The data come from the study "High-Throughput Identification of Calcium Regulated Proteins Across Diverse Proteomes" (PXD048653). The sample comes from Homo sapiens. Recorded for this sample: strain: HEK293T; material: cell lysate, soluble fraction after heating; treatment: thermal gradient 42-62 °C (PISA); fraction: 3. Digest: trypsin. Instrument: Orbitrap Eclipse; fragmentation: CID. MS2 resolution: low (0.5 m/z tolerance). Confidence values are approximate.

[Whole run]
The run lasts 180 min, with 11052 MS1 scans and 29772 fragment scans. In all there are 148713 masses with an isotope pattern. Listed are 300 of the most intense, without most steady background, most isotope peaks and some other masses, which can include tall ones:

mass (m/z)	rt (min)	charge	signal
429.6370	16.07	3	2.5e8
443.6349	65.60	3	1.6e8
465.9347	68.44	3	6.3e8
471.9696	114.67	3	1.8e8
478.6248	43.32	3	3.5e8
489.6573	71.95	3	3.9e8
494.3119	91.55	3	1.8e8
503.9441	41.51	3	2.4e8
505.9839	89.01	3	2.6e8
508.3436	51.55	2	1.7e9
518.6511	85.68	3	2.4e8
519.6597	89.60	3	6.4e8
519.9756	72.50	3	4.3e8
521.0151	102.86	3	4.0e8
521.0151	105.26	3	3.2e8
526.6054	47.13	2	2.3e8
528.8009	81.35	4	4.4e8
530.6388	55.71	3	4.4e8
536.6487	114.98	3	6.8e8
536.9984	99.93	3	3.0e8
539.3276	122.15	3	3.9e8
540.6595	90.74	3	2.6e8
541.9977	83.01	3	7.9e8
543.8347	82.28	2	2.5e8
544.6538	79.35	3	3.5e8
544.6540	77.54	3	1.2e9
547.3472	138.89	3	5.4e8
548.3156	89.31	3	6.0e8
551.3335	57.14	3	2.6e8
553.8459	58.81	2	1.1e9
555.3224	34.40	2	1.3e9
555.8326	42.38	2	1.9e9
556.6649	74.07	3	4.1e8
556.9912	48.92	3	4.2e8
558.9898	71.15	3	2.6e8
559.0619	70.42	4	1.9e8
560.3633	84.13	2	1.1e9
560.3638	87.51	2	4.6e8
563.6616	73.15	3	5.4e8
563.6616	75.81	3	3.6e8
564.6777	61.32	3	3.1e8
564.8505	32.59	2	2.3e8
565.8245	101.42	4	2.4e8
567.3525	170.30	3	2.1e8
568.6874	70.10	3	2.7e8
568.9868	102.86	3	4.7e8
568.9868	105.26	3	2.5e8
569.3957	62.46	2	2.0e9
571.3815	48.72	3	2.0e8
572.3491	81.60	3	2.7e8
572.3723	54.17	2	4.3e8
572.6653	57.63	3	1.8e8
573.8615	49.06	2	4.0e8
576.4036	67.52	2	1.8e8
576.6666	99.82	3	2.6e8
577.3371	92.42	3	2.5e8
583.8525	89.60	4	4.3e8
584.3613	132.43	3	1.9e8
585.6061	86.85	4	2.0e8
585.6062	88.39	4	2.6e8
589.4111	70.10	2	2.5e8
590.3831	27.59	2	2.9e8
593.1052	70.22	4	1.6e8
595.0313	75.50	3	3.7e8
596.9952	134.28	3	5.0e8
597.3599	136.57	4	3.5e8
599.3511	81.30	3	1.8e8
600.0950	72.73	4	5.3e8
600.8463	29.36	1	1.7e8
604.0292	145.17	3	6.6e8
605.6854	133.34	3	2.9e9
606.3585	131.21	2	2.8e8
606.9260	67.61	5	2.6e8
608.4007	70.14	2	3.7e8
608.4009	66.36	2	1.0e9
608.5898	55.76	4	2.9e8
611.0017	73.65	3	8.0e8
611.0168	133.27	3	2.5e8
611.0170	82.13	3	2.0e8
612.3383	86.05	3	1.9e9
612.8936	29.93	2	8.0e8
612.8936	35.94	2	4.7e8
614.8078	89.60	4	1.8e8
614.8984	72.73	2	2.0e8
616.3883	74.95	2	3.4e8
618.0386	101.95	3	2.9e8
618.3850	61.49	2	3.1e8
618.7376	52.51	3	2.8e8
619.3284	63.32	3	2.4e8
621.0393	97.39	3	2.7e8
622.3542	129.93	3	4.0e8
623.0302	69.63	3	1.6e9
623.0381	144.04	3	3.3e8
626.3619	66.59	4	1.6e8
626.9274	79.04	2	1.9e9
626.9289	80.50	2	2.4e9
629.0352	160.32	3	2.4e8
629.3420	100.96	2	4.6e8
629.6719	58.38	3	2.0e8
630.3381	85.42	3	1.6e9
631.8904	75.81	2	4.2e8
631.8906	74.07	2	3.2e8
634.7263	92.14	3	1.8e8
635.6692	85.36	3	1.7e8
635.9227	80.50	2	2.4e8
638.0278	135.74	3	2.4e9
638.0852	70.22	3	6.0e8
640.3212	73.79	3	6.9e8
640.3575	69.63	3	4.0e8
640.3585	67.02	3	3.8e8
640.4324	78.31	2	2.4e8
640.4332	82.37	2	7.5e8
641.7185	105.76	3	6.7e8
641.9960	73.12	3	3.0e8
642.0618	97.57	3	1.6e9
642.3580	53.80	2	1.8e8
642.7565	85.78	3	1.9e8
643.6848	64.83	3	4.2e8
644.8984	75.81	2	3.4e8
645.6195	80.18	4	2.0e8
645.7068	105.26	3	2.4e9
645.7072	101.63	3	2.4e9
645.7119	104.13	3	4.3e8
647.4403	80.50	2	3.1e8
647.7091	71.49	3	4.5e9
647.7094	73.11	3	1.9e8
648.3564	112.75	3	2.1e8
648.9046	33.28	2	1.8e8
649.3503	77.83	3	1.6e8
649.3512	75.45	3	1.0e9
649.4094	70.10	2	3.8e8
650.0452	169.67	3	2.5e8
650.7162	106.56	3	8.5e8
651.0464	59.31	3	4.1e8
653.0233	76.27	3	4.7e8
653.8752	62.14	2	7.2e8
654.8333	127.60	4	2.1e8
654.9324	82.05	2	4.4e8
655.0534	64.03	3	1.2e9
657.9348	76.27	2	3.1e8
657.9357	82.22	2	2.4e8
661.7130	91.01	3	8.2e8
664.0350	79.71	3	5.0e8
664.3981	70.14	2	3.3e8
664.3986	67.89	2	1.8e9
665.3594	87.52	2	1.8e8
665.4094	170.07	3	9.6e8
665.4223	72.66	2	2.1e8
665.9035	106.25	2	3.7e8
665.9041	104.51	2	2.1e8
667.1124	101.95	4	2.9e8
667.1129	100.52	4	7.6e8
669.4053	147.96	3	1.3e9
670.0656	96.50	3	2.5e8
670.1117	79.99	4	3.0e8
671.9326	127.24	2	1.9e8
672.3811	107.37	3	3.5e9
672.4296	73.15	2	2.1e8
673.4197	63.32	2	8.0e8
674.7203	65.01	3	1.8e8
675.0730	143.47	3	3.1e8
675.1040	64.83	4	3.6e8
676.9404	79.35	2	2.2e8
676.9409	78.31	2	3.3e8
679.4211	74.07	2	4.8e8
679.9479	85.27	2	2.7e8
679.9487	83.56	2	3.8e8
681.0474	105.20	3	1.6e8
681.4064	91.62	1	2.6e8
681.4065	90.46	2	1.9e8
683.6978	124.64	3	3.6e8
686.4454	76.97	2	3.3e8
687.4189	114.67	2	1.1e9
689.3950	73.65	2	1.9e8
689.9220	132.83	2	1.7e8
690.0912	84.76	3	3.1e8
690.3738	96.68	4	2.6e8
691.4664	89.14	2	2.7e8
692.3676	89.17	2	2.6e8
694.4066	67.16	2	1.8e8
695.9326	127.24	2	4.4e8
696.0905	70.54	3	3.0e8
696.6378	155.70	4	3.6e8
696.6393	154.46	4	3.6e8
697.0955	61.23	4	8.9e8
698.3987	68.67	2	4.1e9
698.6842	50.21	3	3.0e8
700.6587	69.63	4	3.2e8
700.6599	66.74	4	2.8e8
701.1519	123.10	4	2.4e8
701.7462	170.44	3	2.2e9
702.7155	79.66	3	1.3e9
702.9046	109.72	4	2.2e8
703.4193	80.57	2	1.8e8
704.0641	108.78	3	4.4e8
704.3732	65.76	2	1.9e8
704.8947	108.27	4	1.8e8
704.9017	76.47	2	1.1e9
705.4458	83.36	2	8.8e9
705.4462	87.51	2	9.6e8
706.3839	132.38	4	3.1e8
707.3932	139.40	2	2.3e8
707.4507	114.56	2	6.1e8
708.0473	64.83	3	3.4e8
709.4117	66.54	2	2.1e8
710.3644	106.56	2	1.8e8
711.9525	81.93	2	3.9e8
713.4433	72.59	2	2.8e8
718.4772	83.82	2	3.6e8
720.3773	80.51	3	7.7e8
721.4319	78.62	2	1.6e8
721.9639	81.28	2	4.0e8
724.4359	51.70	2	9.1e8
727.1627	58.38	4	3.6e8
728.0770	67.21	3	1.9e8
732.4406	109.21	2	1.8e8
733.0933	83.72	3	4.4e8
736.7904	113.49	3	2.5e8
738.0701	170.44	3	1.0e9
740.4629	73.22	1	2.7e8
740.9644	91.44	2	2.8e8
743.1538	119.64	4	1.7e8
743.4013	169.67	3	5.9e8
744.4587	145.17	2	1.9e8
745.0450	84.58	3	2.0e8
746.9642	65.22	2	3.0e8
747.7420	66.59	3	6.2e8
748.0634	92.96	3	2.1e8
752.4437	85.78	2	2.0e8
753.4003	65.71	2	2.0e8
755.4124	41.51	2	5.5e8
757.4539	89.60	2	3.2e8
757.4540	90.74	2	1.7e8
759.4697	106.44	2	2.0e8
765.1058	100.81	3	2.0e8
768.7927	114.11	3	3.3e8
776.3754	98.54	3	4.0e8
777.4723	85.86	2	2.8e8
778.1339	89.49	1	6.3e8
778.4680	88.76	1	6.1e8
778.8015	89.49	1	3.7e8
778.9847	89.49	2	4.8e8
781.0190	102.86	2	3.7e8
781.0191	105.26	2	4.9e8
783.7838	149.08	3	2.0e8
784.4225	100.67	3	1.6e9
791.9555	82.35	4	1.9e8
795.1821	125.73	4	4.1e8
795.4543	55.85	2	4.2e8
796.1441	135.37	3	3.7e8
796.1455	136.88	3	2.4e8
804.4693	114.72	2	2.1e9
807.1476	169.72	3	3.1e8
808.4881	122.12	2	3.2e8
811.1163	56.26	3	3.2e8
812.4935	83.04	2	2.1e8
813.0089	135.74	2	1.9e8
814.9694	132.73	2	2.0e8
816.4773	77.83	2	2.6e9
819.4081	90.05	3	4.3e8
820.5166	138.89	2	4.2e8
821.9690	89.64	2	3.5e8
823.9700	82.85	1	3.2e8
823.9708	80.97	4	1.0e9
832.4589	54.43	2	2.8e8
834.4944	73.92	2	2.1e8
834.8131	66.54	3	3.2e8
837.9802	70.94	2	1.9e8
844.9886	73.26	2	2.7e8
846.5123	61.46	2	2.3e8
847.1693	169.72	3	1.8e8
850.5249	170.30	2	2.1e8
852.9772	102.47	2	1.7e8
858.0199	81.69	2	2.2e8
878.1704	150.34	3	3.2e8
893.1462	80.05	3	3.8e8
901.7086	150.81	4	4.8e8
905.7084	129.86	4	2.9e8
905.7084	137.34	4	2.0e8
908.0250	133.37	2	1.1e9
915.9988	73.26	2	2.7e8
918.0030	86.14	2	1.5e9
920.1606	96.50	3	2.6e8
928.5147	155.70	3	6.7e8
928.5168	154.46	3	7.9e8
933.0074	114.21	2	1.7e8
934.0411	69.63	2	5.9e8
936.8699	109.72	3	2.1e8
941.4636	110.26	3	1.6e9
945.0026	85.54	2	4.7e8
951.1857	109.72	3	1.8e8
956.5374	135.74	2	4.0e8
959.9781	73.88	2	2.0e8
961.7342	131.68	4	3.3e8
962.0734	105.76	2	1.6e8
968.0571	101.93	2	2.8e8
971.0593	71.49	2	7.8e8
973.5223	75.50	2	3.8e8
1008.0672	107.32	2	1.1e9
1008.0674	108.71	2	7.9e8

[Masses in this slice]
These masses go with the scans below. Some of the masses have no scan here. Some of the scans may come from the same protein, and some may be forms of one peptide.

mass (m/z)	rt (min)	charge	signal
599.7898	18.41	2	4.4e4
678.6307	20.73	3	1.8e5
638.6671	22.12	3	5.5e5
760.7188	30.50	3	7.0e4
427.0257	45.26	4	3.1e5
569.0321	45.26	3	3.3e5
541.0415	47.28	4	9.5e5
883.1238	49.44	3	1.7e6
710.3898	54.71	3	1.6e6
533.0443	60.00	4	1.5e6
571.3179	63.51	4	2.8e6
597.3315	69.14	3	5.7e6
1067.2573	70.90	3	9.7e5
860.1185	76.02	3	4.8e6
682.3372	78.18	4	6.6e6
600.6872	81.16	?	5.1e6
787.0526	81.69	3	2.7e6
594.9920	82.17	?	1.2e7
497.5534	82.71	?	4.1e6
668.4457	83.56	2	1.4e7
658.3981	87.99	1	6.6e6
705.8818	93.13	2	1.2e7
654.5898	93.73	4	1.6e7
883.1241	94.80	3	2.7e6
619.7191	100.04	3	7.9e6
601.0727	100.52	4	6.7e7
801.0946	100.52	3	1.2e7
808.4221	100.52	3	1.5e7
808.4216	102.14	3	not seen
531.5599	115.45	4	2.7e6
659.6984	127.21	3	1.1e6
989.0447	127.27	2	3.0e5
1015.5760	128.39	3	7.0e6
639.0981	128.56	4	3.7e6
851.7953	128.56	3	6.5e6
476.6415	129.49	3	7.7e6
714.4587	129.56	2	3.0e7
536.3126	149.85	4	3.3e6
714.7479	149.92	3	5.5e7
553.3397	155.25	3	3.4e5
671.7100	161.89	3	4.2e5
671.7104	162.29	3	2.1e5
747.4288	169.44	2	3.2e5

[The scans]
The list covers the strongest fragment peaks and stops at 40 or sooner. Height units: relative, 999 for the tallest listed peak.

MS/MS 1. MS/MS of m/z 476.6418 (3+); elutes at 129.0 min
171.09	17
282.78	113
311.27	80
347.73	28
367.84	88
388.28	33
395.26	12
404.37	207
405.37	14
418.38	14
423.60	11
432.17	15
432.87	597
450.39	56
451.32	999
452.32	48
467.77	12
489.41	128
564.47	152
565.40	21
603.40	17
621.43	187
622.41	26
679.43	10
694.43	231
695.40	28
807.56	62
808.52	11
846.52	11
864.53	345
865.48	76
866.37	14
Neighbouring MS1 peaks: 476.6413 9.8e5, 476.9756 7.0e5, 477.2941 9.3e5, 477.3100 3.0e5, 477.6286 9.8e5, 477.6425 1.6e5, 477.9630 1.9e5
Fragment assignments: y1 at 451.32, y2 at 564.47, y2^2+ at 282.78, y3 at 621.43, y3^2+ at 311.27, y4^2+ at 367.84, b2 at 565.40, b3 at 694.43, b3^2+ at 347.73, b4 at 807.56, b4^2+ at 404.37, b5 at 864.53, b6^2+ at 489.41, y1 isotope at 452.32, y3 isotope at 622.41, b3 isotope at 695.40, b4 isotope at 808.52, b5 isotope at 865.48
Candidate peptides: {"[TMTpro]-IFELGLK[TMTpro]": "99%"}

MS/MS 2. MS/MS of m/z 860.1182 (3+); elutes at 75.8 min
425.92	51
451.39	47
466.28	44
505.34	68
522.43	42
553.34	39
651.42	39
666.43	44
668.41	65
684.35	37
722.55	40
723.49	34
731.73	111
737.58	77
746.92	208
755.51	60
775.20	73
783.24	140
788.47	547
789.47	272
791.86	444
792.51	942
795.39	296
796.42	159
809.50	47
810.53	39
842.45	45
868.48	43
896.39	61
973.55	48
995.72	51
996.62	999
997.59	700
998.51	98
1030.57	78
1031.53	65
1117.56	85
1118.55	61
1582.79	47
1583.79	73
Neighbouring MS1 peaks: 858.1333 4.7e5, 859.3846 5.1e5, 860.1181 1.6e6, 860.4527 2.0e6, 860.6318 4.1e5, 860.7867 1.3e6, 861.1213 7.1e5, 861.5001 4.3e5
Fragment assignments: y7 at 788.47, y9 at 973.55, y10 at 1030.57, y11 at 1117.56, y16 at 1582.79, y16^2+ at 791.86, b3 at 668.41, b4 at 755.51, b5 at 868.48, b6 at 996.62, b11^2+ at 731.73, b12^2+ at 775.20, y16-18^2+ at 783.24, b11-18^2+ at 722.55, y7 isotope at 789.47, b6 isotope at 997.59, y10 isotope at 1031.53, y11 isotope at 1118.55
Candidate peptides: {"[TMTpro]-TVYSLQPPSALSGGQPADTQTR": "90%"}

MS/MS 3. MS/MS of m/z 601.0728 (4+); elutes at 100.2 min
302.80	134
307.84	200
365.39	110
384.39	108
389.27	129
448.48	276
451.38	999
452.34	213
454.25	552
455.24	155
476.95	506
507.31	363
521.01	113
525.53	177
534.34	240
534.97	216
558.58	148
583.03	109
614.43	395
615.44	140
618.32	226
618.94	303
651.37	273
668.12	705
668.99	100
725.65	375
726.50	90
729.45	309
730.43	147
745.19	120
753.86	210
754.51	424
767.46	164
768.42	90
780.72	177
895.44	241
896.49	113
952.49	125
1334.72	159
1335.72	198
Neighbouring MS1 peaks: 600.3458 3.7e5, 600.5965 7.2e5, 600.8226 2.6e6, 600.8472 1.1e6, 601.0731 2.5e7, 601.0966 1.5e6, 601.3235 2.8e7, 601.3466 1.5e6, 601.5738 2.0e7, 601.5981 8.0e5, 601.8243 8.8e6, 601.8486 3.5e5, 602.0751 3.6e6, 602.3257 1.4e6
Fragment assignments: y1 at 451.38, y2 at 614.43, y2^2+ at 307.84, y3 at 729.45, y3^2+ at 365.39, y7^2+ at 534.34, y11^2+ at 725.65, y12^2+ at 753.86, b2 at 507.31, b3^2+ at 302.80, b4 at 767.46, b4^2+ at 384.39, b5 at 895.44, b6 at 952.49, b6^2+ at 476.95, b8^2+ at 583.03, b9^2+ at 618.32, b10 at 1334.72, b10^2+ at 668.12, b13^2+ at 780.72, y10-17 at 1335.72, b5^2+ or y5-18^2+ at 448.48, b7^2+ or y7-18^2+ at 525.53, b12^2+ or y12-18^2+ at 745.19, y1 isotope at 452.34, y2 isotope at 615.44, y3 isotope at 730.43, b4 isotope at 768.42, b5 isotope at 896.49
Candidate peptides: {"[TMTpro]-MAPYQGPDAVPGALDYK[TMTpro]": "99%"}

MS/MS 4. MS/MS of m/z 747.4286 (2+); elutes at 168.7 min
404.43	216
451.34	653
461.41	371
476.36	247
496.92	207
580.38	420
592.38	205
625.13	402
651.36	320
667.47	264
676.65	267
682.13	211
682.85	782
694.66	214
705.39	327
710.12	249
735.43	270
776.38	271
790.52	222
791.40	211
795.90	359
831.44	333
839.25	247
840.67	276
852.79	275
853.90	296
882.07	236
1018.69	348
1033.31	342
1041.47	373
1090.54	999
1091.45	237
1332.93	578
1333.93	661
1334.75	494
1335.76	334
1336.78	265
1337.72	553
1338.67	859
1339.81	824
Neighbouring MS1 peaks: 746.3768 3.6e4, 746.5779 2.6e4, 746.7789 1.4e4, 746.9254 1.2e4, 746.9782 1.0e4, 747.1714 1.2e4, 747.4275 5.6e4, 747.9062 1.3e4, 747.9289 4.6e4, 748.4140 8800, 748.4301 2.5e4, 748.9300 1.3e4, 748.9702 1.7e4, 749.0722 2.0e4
Fragment assignments: y4 at 476.36, y9 at 1033.31, y10 at 1090.54, b1 at 404.43, b2 at 461.41, b3 at 592.38, b4 at 705.39, b5 at 776.38, b7 at 1018.69, y10 isotope at 1091.45
Candidate peptides: {"[TMTpro]-VGMLALEMLGR": "99%"}

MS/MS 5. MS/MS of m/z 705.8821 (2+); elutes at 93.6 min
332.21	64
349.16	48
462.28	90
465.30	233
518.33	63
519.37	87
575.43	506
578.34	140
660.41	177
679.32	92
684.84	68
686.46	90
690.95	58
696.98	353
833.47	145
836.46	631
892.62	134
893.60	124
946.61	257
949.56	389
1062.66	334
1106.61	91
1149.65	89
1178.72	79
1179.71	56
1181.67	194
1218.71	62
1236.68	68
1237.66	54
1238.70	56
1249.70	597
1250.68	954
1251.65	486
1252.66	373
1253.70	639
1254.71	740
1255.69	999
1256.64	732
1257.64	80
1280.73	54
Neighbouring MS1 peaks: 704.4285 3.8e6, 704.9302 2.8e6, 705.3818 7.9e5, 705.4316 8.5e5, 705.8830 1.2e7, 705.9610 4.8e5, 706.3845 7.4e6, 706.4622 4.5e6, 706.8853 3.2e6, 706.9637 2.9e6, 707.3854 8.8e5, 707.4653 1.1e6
Fragment assignments: y3 at 349.16, y4 at 462.28, y5 at 575.43, y7 at 833.47, y8 at 946.61, b1 at 465.30, b2 at 578.34, b4 at 836.46, b5 at 949.56, b6 at 1062.66, b7 at 1149.65, b8 at 1236.68, y3-17 at 332.21, y6-18 at 686.46, b8-18 at 1218.71, a3 at 679.32, precursor-18^2+ at 696.98, b8 isotope at 1237.66
Candidate peptides: {"[TMTpro]-C[Carbamidomethyl]LEELLSSR": "99%"}

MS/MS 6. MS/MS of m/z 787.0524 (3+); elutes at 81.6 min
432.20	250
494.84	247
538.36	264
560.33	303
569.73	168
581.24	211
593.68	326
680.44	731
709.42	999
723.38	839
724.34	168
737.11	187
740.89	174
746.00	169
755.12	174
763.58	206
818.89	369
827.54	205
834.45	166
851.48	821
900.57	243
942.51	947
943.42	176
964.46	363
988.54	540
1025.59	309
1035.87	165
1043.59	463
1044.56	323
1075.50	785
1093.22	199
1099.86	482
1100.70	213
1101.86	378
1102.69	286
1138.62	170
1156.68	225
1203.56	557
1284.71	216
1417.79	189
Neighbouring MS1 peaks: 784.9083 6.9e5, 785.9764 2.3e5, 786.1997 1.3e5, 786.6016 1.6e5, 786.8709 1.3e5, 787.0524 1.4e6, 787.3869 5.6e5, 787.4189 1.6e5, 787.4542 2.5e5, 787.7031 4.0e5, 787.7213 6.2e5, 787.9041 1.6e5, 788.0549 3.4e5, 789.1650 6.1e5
Fragment assignments: y3 at 432.20, y4 at 560.33, y5 at 723.38, y6 at 851.48, y7 at 988.54, y7^2+ at 494.84, y8 at 1075.50, y8^2+ at 538.36, y9 at 1203.56, y11 at 1417.79, y11^2+ at 709.42, y14^3+ at 593.68, b2 at 581.24, b3 at 680.44, b4 at 827.54, b5 at 942.51, b6 at 1043.59, b7 at 1156.68, b8 at 1284.71, b10^2+ at 755.12, b11^2+ at 818.89, b12^2+ at 900.57, b13^2+ at 964.46, b15^2+ at 1093.22, y6-17 at 834.45, b6-18 at 1025.59, b7-18 at 1138.62, b10-18^2+ at 746.00, y5 isotope at 724.34, b5 isotope at 943.42
Candidate peptides: {"[TMTpro]-EFVFDTIQSHQYQC[Carbamidomethyl]PR": "99%"}

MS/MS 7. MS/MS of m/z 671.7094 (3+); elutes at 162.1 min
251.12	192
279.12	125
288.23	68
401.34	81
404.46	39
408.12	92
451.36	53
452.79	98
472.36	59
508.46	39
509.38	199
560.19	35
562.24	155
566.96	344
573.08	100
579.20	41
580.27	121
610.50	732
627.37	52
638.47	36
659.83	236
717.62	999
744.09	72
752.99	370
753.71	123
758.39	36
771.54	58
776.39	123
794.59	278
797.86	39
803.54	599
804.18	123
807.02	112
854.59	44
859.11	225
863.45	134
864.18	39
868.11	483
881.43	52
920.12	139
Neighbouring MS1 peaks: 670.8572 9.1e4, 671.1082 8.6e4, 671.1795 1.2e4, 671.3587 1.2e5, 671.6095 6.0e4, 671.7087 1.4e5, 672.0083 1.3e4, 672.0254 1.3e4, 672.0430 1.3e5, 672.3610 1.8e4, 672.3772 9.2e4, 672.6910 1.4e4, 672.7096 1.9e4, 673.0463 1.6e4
Fragment assignments: y2 at 288.23, y3 at 401.34, y4 at 472.36, y5^2+ at 452.79, y7^2+ at 566.96, y8^2+ at 610.50, y10^2+ at 717.62, y11^2+ at 752.99, y12^2+ at 803.54, y13^2+ at 868.11, y13^3+ at 579.20, b2 at 279.12, b3 at 408.12, b5 at 580.27, b8 at 881.43, b11^2+ at 771.54, b12^2+ at 807.02, b14^2+ at 920.12, y11-18^2+ at 744.09, y13-18^2+ at 859.11, b5-18 at 562.24, b7-18 at 776.39, b13-18^2+ at 854.59, a2 at 251.12, y6^2+ or b4 at 509.38, y12-18^2+ or b7 at 794.59, b8-18 or b13^2+ at 863.45
Candidate peptides: {"DYETATLSDIK[TMTpro]ALIR": "99%"}

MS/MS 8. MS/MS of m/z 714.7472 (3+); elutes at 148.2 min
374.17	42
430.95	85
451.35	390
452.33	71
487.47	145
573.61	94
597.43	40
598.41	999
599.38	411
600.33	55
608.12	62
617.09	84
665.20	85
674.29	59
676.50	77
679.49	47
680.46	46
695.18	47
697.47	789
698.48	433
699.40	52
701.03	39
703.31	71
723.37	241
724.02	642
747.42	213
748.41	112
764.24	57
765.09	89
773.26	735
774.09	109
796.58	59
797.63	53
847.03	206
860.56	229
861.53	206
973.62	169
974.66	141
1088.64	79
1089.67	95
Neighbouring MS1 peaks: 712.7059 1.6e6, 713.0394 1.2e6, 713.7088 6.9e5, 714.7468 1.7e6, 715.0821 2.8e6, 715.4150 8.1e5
Fragment assignments: y1 at 451.35, y2 at 598.41, y3 at 697.47, y4 at 796.58, b3 at 676.50, b4 at 747.42, b5 at 860.56, b5^2+ at 430.95, b6 at 973.62, b6^2+ at 487.47, b7 at 1088.64, b8^2+ at 573.61, b9^2+ at 617.09, b11^2+ at 723.37, b12^2+ at 773.26, y3-18 at 679.49, y1 isotope at 452.33, y2 isotope at 599.38, b4 isotope at 748.41
Candidate peptides: {"[TMTpro]-EELALLDGSNVVFK[TMTpro]": "99%"}

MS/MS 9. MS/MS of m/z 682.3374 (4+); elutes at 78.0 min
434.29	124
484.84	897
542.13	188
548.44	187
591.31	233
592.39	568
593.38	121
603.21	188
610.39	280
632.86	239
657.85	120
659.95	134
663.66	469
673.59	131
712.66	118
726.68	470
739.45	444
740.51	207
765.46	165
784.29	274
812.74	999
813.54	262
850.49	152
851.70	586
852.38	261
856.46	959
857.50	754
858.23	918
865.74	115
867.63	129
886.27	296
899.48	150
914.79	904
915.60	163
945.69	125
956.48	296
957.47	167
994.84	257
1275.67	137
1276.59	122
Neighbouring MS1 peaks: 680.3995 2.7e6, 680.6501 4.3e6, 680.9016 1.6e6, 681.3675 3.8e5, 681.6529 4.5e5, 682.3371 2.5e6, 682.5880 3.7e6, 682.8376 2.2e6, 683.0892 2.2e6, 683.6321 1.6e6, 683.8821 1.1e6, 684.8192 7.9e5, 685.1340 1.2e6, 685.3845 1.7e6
Fragment assignments: y2 at 548.44, y13^2+ at 994.84, y13^3+ at 663.66, b3 at 610.39, b4 at 739.45, b3-18 at 592.39, y10^2+ or b10^2+ at 784.29, b3-18 isotope at 593.38
Candidate peptides: {"[TMTpro]-ASFENC[Carbamidomethyl]M[Oxidation]SYRM[Oxidation]SLHQPK[TMTpro]": "55%"}

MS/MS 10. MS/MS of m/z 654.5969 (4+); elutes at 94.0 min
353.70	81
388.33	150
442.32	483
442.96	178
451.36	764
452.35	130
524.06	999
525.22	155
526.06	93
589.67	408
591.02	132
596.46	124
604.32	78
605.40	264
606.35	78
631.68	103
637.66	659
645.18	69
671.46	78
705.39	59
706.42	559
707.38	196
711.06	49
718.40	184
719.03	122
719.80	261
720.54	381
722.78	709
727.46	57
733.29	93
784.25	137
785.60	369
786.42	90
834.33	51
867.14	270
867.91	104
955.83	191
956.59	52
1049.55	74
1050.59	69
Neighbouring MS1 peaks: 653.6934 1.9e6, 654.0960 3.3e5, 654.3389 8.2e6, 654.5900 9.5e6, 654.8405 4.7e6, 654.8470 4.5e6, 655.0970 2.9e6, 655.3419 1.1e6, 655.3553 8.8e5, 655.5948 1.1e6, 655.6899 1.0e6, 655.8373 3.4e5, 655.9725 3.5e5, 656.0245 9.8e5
Fragment assignments: y1 at 451.36, y2^2+ at 442.32, y3^2+ at 524.06, y4^2+ at 589.67, y6^2+ at 718.40, y7^2+ at 784.25, y10^2+ at 955.83, y10^3+ at 637.66, y13^3+ at 733.29, b3 at 605.40, b4 at 706.42, b7 at 1049.55, b8^2+ at 591.02, b10^2+ at 719.80, b11^2+ at 785.60, b12^2+ at 867.14, b10-18^2+ at 711.06, y1 isotope at 452.35, b3 isotope at 606.35, b4 isotope at 707.38
Candidate peptides: {"[TMTpro]-NSVTPDMMEEMYK[TMTpro]K[TMTpro]": "99%"}

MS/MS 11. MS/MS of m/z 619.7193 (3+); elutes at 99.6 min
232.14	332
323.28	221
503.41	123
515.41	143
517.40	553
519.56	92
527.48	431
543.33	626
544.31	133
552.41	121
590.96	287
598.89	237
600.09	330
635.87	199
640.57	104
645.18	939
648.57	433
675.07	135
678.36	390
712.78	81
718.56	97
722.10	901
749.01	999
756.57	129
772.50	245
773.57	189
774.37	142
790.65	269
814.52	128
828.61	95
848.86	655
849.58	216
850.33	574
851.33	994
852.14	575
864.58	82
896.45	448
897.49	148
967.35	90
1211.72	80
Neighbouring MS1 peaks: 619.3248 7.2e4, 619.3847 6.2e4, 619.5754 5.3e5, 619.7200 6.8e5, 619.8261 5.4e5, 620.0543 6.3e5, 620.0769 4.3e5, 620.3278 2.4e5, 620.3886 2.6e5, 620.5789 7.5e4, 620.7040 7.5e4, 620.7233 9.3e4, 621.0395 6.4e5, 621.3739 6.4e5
Fragment assignments: y2 at 552.41, y4 at 828.61, b2 at 517.40, b3^2+ at 323.28, b6^2+ at 515.41
Candidate peptides: {"[TMTpro]-LVQIRDYITK[TMTpro]": "90%"}

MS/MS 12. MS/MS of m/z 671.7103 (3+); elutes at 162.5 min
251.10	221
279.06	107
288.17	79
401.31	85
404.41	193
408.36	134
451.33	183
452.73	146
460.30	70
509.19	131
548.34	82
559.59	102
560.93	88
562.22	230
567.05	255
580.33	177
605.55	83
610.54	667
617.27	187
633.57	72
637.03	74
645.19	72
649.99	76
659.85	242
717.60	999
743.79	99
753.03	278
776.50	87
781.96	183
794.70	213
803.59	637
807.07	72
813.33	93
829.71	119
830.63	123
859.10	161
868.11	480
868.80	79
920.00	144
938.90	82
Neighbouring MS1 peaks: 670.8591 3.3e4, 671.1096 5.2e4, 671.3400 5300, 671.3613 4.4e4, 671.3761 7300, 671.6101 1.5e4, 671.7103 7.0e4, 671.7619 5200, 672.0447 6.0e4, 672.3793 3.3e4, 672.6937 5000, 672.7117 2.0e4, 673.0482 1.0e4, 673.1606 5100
The same precursor as scan 7 and at about the same time. Recurring here: scan 7's y2, y3, y7^2+, y8^2+, y10^2+, y11^2+, y12^2+ and y13^2+.
Fragment assignments: y2 at 288.17, y3 at 401.31, y7^2+ at 567.05, y8^2+ at 610.54, y10^2+ at 717.60, y11^2+ at 753.03, y12^2+ at 803.59, y13^2+ at 868.11, y14^3+ at 633.57, b2 at 279.06, b3 at 408.36, b4 at 509.19, b5 at 580.33, b12^2+ at 807.07, b14^2+ at 920.00, b5-18 at 562.22, a2 at 251.10
Candidate peptides: {"DYETATLSDIK[TMTpro]ALIR": "99%"}

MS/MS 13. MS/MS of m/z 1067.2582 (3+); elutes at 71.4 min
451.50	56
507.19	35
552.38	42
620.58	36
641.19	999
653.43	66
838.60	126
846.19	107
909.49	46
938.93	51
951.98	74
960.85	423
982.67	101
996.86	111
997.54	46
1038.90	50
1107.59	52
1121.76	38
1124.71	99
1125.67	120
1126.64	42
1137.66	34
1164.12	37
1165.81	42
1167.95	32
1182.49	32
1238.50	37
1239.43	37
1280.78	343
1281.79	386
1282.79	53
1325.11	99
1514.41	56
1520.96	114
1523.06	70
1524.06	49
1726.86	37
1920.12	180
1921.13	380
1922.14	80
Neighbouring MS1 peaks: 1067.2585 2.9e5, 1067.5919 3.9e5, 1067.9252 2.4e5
Fragment assignments: y1 at 451.50, y2 at 552.38, y3 at 653.43, y5 at 838.60, y6 at 909.49, y7 at 996.86, y8 at 1124.71, y16 at 1920.12, y16^2+ at 960.85, b2 at 507.19, b3 at 620.58, b5 at 1165.81, b6 at 1280.78, b6^2+ at 641.19, b10^2+ at 846.19, b12^2+ at 938.93, b14^2+ at 1038.90, b20^2+ at 1325.11, y8-17 at 1107.59, y19-18^2+ at 1281.79
Candidate peptides: {"[TMTpro]-SDILK[TMTpro]DPPSEANSIQSANATTK[TMTpro]": "99%"}

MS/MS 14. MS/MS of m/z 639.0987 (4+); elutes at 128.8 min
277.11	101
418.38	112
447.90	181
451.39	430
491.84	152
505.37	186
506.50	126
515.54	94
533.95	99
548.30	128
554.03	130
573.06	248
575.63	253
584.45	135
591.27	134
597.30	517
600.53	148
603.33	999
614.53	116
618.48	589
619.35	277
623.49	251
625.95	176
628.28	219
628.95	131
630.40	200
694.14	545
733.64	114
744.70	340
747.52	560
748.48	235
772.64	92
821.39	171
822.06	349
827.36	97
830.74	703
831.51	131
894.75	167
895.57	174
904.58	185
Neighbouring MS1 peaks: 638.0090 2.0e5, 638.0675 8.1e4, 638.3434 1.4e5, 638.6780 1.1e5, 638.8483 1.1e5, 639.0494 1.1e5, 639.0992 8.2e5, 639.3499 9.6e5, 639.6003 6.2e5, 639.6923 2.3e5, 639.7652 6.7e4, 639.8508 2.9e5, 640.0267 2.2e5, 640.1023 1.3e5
Fragment assignments: y1 at 451.39, y6^2+ at 515.54, y7^2+ at 573.06, y9^2+ at 694.14, y10^2+ at 744.70, y12^2+ at 830.74, y13^3+ at 603.33, b1 at 418.38, b2 at 505.37, b3 at 618.48, b4 at 747.52, b8^2+ at 584.45, b3-18 at 600.53, b3 isotope at 619.35, b4 isotope at 748.48
Candidate peptides: {"[TMTpro]-ISIEM[Oxidation]N[Deamidated]GTLEDQLSHLK[TMTpro]": "90%"}

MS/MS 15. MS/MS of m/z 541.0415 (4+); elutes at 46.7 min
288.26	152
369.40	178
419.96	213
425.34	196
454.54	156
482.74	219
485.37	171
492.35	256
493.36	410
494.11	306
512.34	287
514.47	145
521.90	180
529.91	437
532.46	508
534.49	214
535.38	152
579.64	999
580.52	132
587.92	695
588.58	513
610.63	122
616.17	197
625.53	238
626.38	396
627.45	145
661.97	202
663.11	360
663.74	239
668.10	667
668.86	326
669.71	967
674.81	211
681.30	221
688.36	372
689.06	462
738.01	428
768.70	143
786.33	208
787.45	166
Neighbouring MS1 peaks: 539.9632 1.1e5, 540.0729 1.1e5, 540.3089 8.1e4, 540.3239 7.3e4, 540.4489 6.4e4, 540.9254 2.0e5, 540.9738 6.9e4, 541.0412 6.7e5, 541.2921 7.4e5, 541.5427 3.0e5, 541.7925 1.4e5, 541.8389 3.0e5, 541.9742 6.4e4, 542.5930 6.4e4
Fragment assignments: y2 at 288.26, y3 at 425.34, y4 at 512.34, y5 at 626.38, y6 at 786.33, y9^2+ at 588.58, b1^2+ at 369.40, b2^2+ at 419.96, b3^2+ at 493.36, b5^2+ at 579.64, b6^2+ at 688.36, b7^2+ at 768.70, b10^3+ at 625.53, y5 isotope at 627.45
Candidate peptides: {"[TMTpro]-K[TMTpro]TFTAW[Dioxidation]C[Carbamidomethyl]NSHLR": "90%"}

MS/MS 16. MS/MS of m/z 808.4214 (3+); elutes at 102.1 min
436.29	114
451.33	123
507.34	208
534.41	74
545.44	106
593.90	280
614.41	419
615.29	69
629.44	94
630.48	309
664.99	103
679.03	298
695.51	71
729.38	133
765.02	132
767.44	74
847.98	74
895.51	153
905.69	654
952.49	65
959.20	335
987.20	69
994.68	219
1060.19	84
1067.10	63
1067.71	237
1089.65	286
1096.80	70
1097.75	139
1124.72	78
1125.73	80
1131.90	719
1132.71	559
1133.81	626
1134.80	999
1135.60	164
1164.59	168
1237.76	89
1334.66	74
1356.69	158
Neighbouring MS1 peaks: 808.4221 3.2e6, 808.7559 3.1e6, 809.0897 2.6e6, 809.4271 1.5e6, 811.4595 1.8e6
Fragment assignments: no assignments
Candidate peptides: not identified

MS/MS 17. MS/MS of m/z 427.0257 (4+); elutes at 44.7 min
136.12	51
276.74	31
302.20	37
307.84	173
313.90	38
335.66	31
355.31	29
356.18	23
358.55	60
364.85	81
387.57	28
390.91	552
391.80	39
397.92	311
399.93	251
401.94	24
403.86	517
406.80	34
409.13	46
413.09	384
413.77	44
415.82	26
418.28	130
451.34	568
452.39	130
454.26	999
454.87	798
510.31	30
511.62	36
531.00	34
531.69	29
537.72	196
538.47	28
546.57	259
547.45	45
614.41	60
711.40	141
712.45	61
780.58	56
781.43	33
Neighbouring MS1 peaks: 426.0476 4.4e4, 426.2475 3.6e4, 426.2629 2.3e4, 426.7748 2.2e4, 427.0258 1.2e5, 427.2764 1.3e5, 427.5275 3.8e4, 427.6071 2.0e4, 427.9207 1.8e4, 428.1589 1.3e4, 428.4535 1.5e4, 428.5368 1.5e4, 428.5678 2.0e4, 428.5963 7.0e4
Fragment assignments: y1 at 451.34, y2 at 614.41, y2^2+ at 307.84, y4^2+ at 399.93, b2^2+ at 397.92, b3^2+ at 454.26, b5^2+ at 546.57, y4-18^2+ at 390.91, b5-18^2+ or b5-17^2+ at 537.72, imm. Y at 136.12, y1 isotope at 452.39
Candidate peptides: {"[TMTpro]-GK[TMTpro]LPSYK[TMTpro]": "95%"}

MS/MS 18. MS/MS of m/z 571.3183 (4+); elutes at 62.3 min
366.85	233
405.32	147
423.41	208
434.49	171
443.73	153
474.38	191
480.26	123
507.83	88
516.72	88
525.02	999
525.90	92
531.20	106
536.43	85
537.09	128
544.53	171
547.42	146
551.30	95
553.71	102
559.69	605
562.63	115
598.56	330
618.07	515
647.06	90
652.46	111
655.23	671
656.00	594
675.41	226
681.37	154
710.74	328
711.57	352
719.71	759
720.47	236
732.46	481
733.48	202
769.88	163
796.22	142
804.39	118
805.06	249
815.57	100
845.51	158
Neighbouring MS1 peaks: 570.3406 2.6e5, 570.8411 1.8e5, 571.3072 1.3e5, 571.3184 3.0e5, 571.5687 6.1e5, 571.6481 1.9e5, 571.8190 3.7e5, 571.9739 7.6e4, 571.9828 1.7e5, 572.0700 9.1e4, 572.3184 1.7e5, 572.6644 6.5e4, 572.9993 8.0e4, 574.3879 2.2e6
Fragment assignments: y6^2+ at 525.02, y7^2+ at 598.56, y8^2+ at 655.23, y9^2+ at 719.71, b2 at 547.42, b3 at 675.41, b4 at 732.46, b5 at 845.51, b7^2+ at 544.53, b8^2+ at 618.07, b4 isotope at 733.48
Candidate peptides: {"[TMTpro]-ELQGLQNFPEK[TMTpro]PHH": "99%"}

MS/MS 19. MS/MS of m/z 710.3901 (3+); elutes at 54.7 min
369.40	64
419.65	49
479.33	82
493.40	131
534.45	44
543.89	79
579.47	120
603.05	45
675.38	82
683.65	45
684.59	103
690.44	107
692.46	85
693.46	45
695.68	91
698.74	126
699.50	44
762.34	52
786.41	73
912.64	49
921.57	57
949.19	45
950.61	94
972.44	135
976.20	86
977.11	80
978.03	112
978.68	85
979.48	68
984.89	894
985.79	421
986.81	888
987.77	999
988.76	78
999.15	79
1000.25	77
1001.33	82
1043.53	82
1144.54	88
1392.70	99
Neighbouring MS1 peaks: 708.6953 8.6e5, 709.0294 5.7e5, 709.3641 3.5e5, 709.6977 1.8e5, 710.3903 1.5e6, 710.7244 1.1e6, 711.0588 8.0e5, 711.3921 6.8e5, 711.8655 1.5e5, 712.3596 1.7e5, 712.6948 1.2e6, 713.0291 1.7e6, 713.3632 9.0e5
Compared with scan 15, the neutral mass is about 31.99 Da lighter. Recurring here: scan 15's b1^2+, b3^2+, b5^2+ and y6.
Fragment assignments: y6 at 786.41, y7 at 972.44, y8 at 1043.53, y9 at 1144.54, y11 at 1392.70, b1^2+ at 369.40, b3^2+ at 493.40, b4^2+ at 543.89, b5^2+ at 579.47, b10^2+ at 921.57, b11^2+ at 978.03, b10-18^2+ at 912.64
Candidate peptides: {"[TMTpro]-K[TMTpro]TFTAWC[Carbamidomethyl]NSHLR": "99%"}

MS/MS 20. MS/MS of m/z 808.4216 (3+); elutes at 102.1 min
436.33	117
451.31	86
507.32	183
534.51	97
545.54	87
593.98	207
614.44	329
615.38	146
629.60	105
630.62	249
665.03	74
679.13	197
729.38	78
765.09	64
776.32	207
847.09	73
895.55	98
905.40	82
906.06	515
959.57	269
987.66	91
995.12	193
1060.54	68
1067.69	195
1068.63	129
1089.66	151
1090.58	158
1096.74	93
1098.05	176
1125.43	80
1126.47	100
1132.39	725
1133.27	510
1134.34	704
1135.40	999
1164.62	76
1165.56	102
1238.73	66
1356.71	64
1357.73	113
Fragment assignments: no assignments
Candidate peptides: no peptide assigned

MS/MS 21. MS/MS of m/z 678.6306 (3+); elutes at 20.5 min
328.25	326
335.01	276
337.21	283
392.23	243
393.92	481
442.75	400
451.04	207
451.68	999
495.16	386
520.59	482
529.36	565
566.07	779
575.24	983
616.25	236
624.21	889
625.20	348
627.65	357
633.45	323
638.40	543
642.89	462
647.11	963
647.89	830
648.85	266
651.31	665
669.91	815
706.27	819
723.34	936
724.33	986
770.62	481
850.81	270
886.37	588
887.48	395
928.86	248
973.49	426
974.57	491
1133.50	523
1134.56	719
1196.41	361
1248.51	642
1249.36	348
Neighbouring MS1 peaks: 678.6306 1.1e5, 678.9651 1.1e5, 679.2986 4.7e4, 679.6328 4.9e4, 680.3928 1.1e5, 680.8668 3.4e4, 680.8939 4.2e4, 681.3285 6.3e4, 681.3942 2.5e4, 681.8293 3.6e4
Fragment assignments: y2 at 335.01, y3 at 495.16, y4 at 624.21, y5 at 723.34, y6 at 886.37, y7 at 973.49, y8 at 1133.50, y9 at 1248.51, b1 at 392.23, b2 at 529.36, b4^2+ at 337.21, b5^2+ at 393.92, b6^2+ at 451.04, b8^2+ at 575.24, b11^2+ at 770.62, b12^2+ at 850.81, b10^2+ or y5-17 at 706.27, y4 isotope at 625.20, y6 isotope at 887.48, y9 isotope at 1249.36
Candidate peptides: {"[TMTpro]-SHSGIDC[Carbamidomethyl]SYVEC[Carbamidomethyl]C[Carbamidomethyl]R": "99%"}

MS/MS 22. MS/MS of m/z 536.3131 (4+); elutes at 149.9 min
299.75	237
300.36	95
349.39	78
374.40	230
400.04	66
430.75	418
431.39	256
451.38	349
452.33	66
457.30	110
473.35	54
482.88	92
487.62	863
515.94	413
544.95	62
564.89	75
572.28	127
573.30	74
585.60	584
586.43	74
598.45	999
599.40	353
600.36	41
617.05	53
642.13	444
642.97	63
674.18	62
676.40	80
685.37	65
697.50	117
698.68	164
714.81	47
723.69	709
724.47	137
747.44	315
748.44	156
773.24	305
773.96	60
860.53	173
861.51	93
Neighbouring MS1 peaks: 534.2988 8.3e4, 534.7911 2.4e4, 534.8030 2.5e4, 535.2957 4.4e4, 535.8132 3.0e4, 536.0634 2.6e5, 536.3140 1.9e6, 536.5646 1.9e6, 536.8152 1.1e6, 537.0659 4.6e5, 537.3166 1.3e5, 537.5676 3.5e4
The same neutral mass as scan 8, at another charge, but 2 min later. Shared peaks include scan 8's b4, b5, b9^2+, b11^2+, b12^2+, y1, y2 and y3.
Fragment assignments: y1 at 451.38, y2 at 598.45, y2^2+ at 299.75, y3 at 697.50, y3^2+ at 349.39, y8^2+ at 585.60, y9^2+ at 642.13, y10^2+ at 698.68, b3 at 676.40, b4 at 747.44, b4^2+ at 374.40, b5 at 860.53, b7^2+ at 544.95, b9^2+ at 617.05, b11^2+ at 723.69, b12^2+ at 773.24, y1 isotope at 452.33, y2 isotope at 599.40, b4 isotope at 748.44, b5 isotope at 861.51
Candidate peptides: {"[TMTpro]-EELALLDGSNVVFK[TMTpro]": "99%"}

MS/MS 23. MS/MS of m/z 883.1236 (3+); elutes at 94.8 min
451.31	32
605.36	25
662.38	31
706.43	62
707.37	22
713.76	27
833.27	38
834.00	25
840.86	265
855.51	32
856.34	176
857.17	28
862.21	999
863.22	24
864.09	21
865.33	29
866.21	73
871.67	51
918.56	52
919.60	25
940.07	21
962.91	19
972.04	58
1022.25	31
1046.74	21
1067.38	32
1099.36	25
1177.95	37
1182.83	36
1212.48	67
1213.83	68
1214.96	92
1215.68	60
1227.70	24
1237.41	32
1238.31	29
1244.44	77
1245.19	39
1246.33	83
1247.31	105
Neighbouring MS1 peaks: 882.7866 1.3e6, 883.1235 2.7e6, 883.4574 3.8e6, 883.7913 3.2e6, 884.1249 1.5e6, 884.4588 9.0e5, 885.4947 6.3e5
Relative to scan 10, this peptide measures about 31.99 Da heavier. Shared peaks include scan 10's b3, b4 and y1.
Fragment assignments: y1 at 451.31, y3 at 1046.74, y11^2+ at 1022.25, b3 at 605.36, b4 at 706.43, b6 at 918.56, b8 at 1212.48, y8-18^2+ at 856.34, b9-18^2+ at 662.38, b4 isotope at 707.37, b6 isotope at 919.60
Candidate peptides: {"[TMTpro]-NSVTPDM[Oxidation]M[Oxidation]EEMYK[TMTpro]K[TMTpro]": "60%", "[TMTpro]-NSVTPDM[Oxidation]MEEM[Oxidation]YK[TMTpro]K[TMTpro]": "20%", "[TMTpro]-NSVTPDMM[Oxidation]EEM[Oxidation]YK[TMTpro]K[TMTpro]": "20%"}

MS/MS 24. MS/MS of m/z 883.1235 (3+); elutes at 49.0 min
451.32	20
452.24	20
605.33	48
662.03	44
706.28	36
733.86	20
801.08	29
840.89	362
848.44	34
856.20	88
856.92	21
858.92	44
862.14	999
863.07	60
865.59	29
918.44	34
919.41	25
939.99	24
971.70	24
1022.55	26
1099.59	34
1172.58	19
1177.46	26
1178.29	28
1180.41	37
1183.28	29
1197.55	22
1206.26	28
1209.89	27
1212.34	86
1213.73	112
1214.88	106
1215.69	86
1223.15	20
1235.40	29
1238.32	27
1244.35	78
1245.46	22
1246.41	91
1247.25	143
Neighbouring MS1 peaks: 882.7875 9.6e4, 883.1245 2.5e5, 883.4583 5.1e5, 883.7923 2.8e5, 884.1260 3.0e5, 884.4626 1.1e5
Fragment assignments: y1 at 451.32, y5^2+ at 662.03, y10^2+ at 971.70, b3 at 605.33, b4 at 706.28, b6 at 918.44, b6 isotope at 919.41
Candidate peptides: {"[TMTpro]-NSVTPDM[Oxidation]MEEM[Oxidation]YK[TMTpro]K[TMTpro]": "35%", "[TMTpro]-NSVTPDM[Oxidation]M[Oxidation]EEMYK[TMTpro]K[TMTpro]": "25%", "[TMTpro]-NSVTPDMM[Oxidation]EEM[Oxidation]YK[TMTpro]K[TMTpro]": "25%"}

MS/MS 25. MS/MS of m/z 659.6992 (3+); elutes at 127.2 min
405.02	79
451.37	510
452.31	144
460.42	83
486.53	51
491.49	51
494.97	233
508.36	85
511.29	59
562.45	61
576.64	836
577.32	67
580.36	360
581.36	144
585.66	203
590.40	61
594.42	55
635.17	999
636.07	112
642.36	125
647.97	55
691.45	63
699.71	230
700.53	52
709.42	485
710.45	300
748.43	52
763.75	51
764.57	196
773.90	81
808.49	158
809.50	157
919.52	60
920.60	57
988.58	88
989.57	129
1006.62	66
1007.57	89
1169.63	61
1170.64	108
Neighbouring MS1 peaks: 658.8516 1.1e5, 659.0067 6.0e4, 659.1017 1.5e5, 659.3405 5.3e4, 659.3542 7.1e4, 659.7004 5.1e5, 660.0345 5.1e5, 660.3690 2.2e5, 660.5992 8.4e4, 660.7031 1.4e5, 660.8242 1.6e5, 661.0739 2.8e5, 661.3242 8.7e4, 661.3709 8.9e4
Fragment assignments: y1 at 451.37, y2 at 580.36, y3 at 709.42, y4 at 808.49, y4^2+ at 405.02, y5^2+ at 486.53, b1 at 491.49, b2 at 590.40, b5 at 919.52, b5^2+ at 460.42, b6 at 1006.62, b7 at 1169.63, b7^2+ at 585.66, b8^2+ at 635.17, b9^2+ at 699.71, y3-18 at 691.45, b6-18 at 988.58, b6-18^2+ at 494.97, b7-18^2+ at 576.64, y1 isotope at 452.31, y2 isotope at 581.36
Candidate peptides: {"[TMTpro]-WVSELSYVEEK[TMTpro]": "99%"}

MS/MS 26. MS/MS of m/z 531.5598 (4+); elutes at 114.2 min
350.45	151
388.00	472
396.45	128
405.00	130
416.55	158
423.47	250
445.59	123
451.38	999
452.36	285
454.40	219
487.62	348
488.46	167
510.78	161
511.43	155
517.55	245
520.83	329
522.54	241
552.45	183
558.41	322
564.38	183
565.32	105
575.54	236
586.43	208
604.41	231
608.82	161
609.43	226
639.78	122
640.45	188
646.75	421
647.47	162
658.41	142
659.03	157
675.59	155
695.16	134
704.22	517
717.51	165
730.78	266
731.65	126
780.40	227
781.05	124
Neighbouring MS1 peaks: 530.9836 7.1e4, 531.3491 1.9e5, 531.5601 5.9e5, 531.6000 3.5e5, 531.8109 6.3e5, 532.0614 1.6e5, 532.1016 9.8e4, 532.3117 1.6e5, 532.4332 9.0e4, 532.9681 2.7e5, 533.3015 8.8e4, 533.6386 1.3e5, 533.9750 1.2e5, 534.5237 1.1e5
Fragment assignments: y1 at 451.38, y2 at 522.54, y7^2+ at 510.78, y8^2+ at 575.54, y10^2+ at 675.59, y11^2+ at 704.22, b3 at 604.41, b4 at 717.51, b5^2+ at 388.00, b7^2+ at 487.62, b8^2+ at 552.45, b9^2+ at 608.82, b10^2+ at 658.41, b3-18 at 586.43, y1 isotope at 452.36
Candidate peptides: {"[TMTpro]-LVSIGAEEIVDGNAK[TMTpro]": "99%"}

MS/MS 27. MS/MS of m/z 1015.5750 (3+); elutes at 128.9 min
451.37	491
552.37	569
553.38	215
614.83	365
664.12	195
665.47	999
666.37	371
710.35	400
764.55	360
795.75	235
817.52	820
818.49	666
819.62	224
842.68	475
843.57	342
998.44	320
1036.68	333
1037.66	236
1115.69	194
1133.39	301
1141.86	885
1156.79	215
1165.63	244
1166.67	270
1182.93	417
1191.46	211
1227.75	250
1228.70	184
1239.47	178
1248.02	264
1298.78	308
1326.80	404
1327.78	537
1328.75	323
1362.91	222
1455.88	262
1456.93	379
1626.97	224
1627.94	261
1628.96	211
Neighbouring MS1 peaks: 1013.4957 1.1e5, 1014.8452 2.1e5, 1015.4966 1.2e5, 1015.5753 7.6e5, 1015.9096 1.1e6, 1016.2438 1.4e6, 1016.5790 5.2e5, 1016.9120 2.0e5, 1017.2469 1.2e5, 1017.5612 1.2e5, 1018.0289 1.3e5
Fragment assignments: y1 at 451.37, y2 at 552.37, y3 at 665.47, y4 at 764.55, y7 at 1036.68, y8 at 1165.63, y13^2+ at 795.75, b6 at 817.52, b9 at 1156.79, b10 at 1227.75, b11 at 1326.80, b11^2+ at 664.12, b12 at 1455.88, b14 at 1626.97, b15^2+ at 842.68, a11 at 1298.78, y2 isotope at 553.38, y3 isotope at 666.37, y7 isotope at 1037.66, b10 isotope at 1228.70, b14 isotope at 1627.94
Candidate peptides: {"[TMTpro]-IITGGAPELAVEGNGPVESNAVLTK[TMTpro]": "99%"}

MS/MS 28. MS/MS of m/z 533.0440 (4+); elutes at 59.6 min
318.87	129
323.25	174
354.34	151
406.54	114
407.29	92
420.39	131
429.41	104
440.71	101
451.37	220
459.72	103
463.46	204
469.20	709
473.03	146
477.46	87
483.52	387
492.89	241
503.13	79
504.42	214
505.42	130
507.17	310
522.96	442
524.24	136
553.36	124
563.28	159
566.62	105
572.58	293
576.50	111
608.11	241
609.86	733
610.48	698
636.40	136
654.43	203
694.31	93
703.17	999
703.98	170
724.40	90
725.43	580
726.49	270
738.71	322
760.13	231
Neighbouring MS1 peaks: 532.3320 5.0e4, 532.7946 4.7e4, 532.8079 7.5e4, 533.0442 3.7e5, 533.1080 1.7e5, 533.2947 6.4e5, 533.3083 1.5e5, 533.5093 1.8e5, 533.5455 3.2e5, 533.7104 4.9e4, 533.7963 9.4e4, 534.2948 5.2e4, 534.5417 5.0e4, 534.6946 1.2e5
Fragment assignments: y1 at 451.37, y5^2+ at 473.03, y7^2+ at 609.86, y8^2+ at 703.17, y8^3+ at 469.20, y9^2+ at 738.71, b2 at 553.36, b3 at 654.43, b4 at 725.43, b3-18 at 636.40, b4 isotope at 726.49
Candidate peptides: {"[TMTpro]-TFTAWC[Carbamidomethyl]NSHLRK[TMTpro]": "99%"}

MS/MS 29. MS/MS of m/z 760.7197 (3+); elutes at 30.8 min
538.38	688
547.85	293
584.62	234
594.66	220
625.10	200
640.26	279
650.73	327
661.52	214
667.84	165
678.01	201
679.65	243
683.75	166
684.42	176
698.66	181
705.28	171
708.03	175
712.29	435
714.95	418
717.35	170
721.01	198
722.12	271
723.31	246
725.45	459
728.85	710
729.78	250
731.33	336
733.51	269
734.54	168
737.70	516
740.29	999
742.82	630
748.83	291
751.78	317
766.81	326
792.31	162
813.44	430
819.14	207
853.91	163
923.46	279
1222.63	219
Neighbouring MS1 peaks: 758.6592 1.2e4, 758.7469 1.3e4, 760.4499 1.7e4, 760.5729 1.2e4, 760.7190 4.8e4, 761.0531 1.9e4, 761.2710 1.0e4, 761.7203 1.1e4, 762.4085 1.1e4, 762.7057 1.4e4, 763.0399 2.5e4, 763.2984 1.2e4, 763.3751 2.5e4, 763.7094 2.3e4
Fragment assignments: y2 at 538.38, y4 at 712.29, y5 at 813.44, y11^2+ at 679.65, b4 at 661.52, b5 at 792.31, b6 at 923.46, b8^2+ at 547.85, b9 at 1222.63, b10^2+ at 640.26, b11^2+ at 683.75, b12-18^2+ at 725.45
Candidate peptides: {"[TMTpro]-STPAMMNGQGSTTSSSK[TMTpro]": "99%"}

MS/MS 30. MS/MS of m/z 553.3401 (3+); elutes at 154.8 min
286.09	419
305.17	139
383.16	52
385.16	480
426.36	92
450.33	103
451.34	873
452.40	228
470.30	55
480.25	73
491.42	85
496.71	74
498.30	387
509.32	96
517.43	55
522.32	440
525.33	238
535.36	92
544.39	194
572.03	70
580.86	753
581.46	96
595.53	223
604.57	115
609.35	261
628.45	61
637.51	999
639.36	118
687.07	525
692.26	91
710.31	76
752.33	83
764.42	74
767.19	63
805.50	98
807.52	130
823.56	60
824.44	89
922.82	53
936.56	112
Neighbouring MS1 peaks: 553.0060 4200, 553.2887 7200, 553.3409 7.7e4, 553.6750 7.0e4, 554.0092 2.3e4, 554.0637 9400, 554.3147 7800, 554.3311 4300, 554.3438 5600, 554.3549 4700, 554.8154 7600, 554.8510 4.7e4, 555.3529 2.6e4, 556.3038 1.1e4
Fragment assignments: y1 at 451.34, y2 at 522.32, y3 at 609.35, y3^2+ at 305.17, y5^2+ at 426.36, y8^2+ at 580.86, y9^2+ at 637.51, y10^2+ at 687.07, b3 at 286.09, b4 at 385.16, b5 at 498.30, b8 at 807.52, b9 at 936.56, b10^2+ at 525.33, b12^2+ at 604.57, y8-18^2+ at 572.03, y9-18^2+ at 628.45, b5-18 at 480.25, a5 at 470.30, b12-18^2+ or b6 at 595.53, y1 isotope at 452.40
Candidate peptides: {"DGLVIPLVELSAK[TMTpro]": "99%"}

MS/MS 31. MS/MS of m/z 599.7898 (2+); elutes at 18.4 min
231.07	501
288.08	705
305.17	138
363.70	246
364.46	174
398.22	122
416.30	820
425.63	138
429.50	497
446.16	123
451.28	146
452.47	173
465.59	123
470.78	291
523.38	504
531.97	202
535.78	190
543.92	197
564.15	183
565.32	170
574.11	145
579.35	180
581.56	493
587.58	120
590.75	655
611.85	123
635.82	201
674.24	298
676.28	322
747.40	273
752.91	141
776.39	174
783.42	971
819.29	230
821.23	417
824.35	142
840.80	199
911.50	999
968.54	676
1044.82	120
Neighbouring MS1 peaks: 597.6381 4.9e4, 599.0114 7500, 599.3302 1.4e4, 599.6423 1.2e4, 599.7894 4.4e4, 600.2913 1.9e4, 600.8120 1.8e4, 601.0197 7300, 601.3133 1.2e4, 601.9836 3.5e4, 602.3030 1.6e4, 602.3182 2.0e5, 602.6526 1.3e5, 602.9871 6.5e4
Fragment assignments: y2 at 231.07, y3 at 288.08, y4 at 416.30, y5 at 579.35, y6 at 676.28, y7 at 747.40, b1 at 452.47, b2 at 523.38, b4 at 783.42, b5 at 911.50, b6 at 968.54, y4-18 at 398.22, precursor-18^2+ at 590.75
Candidate peptides: {"[TMTpro]-M[Oxidation]APYQGPD": "99%"}

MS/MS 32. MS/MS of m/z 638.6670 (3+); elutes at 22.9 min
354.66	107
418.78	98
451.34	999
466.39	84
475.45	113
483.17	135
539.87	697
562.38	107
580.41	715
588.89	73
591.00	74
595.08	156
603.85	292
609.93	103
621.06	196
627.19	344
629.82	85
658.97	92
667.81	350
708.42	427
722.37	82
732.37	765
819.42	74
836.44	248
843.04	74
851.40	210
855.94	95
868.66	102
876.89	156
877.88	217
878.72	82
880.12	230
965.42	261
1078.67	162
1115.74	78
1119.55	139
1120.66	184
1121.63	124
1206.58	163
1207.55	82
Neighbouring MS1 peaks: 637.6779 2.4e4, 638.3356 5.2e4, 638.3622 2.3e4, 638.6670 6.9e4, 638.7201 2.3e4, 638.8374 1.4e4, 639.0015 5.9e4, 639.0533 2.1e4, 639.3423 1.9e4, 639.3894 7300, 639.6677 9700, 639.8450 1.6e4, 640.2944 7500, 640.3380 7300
Fragment assignments: y1 at 451.34, y2 at 580.41, y3 at 708.42, y3^2+ at 354.66, y4 at 836.44, y4^2+ at 418.78, y5^2+ at 475.45, b3 at 722.37, b4 at 851.40, b5 at 965.42, b5^2+ at 483.17, b6 at 1078.67, b6^2+ at 539.87, b7 at 1206.58, b7^2+ at 603.85, b8^2+ at 667.81, b9^2+ at 732.37, y4-17 at 819.42, y5-18^2+ at 466.39, b8-18^2+ at 658.97, b2 or y2-18 at 562.38, b7 isotope at 1207.55
Candidate peptides: {"[TMTpro]-EQC[Carbamidomethyl]ENLQQEK[TMTpro]": "99%"}

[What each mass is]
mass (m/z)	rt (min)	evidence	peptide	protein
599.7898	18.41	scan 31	[TMTpro]-M[Oxidation]APYQGPD	ACTN4
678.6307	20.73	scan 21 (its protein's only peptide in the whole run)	[TMTpro]-SHSGIDC[Carbamidomethyl]SYVEC[Carbamidomethyl]C[Carbamidomethyl]R	YAE1 (rests on one peptide)
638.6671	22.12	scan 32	[TMTpro]-EQC[Carbamidomethyl]ENLQQEK[TMTpro]	GCC2
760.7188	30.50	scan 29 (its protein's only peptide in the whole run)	[TMTpro]-STPAMMNGQGSTTSSSK[TMTpro]	AEBP2 (rests on one peptide)
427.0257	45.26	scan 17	[TMTpro]-GK[TMTpro]LPSYK[TMTpro]	CSTF3
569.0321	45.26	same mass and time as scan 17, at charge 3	[TMTpro]-GK[TMTpro]LPSYK[TMTpro]	CSTF3
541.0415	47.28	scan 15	[TMTpro]-K[TMTpro]TFTAW[Dioxidation]C[Carbamidomethyl]NSHLR	ACTN4 (or a close relative)
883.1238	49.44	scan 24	[TMTpro]-NSVTPDM[Oxidation]MEEM[Oxidation]YK[TMTpro]K[TMTpro] (site uncertain)	RPL5
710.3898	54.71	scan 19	[TMTpro]-K[TMTpro]TFTAWC[Carbamidomethyl]NSHLR	ACTN4 (or a close relative)
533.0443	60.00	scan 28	[TMTpro]-TFTAWC[Carbamidomethyl]NSHLRK[TMTpro]	ACTN4 (or a close relative)
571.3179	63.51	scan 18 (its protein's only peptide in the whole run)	[TMTpro]-ELQGLQNFPEK[TMTpro]PHH	UXT (rests on one peptide)
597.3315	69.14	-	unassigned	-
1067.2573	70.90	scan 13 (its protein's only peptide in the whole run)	[TMTpro]-SDILK[TMTpro]DPPSEANSIQSANATTK[TMTpro]	RYBP (rests on one peptide)
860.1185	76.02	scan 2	[TMTpro]-TVYSLQPPSALSGGQPADTQTR	KNSTRN
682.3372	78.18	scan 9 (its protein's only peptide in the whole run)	[TMTpro]-ASFENC[Carbamidomethyl]M[Oxidation]SYRM[Oxidation]SLHQPK[TMTpro] (uncertain)	C1orf105, if the peptide is right (rests on one peptide)
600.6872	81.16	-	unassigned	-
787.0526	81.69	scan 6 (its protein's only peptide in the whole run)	[TMTpro]-EFVFDTIQSHQYQC[Carbamidomethyl]PR	TRAF4 (rests on one peptide)
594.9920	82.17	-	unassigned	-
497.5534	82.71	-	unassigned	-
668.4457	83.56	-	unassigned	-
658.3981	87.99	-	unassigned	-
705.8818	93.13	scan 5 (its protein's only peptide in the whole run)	[TMTpro]-C[Carbamidomethyl]LEELLSSR	MIPEP (rests on one peptide)
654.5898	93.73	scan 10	[TMTpro]-NSVTPDMMEEMYK[TMTpro]K[TMTpro]	RPL5
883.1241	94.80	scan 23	[TMTpro]-NSVTPDM[Oxidation]M[Oxidation]EEMYK[TMTpro]K[TMTpro] (site uncertain)	RPL5
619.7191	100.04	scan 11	[TMTpro]-LVQIRDYITK[TMTpro]	PCM1
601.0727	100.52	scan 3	[TMTpro]-MAPYQGPDAVPGALDYK[TMTpro]	ACTN4
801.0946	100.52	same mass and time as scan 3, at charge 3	[TMTpro]-MAPYQGPDAVPGALDYK[TMTpro]	ACTN4
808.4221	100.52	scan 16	unassigned	-
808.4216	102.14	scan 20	unassigned	-
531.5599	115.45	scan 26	[TMTpro]-LVSIGAEEIVDGNAK[TMTpro]	ACTN4
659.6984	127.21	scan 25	[TMTpro]-WVSELSYVEEK[TMTpro]	PCM1
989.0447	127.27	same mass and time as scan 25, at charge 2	[TMTpro]-WVSELSYVEEK[TMTpro]	PCM1
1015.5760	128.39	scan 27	[TMTpro]-IITGGAPELAVEGNGPVESNAVLTK[TMTpro]	CSTF3
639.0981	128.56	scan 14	[TMTpro]-ISIEM[Oxidation]N[Deamidated]GTLEDQLSHLK[TMTpro]	ACTN4
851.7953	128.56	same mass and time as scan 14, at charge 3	[TMTpro]-ISIEM[Oxidation]N[Deamidated]GTLEDQLSHLK[TMTpro]	ACTN4
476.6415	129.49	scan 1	[TMTpro]-IFELGLK[TMTpro]	CSTF3
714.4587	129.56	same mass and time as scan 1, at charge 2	[TMTpro]-IFELGLK[TMTpro]	CSTF3
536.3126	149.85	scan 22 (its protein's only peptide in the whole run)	[TMTpro]-EELALLDGSNVVFK[TMTpro]	PFDN6 (rests on one peptide)
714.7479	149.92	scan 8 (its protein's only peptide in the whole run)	[TMTpro]-EELALLDGSNVVFK[TMTpro]	PFDN6 (rests on one peptide)
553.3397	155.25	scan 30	DGLVIPLVELSAK[TMTpro]	ZSWIM8
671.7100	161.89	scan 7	DYETATLSDIK[TMTpro]ALIR	ACTN4
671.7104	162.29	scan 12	DYETATLSDIK[TMTpro]ALIR	ACTN4
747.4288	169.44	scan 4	[TMTpro]-VGMLALEMLGR	ZSWIM8

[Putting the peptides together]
- Scans 1, 17 and 27: 3 peptides of Cleavage stimulation factor subunit 3 (CSTF3, Q12996). These scans cover residues 113-119, 432-438 and 658-682 of its 717 residues.
- Scans 3, 7, 12, 14, 15, 19, 26, 28 and 31: 7 peptides of Alpha-actinin-4 (ACTN4, O43707). These scans cover residues 54-66, 126-140, 440-454, 675-691 and 883-899 of its 911 residues. 2 of the peptides could also come from a close relative.
- Scans 4 and 30: 2 peptides of Zinc finger SWIM domain-containing protein 8 (ZSWIM8, A7E2V4). These scans cover residues 70-82 and 1670-1680 of its 1837 residues.
- Scans 11 and 25: 2 peptides of Pericentriolar material 1 protein (PCM1, Q15154). These scans cover residues 209-218 and 986-996 of its 2024 residues.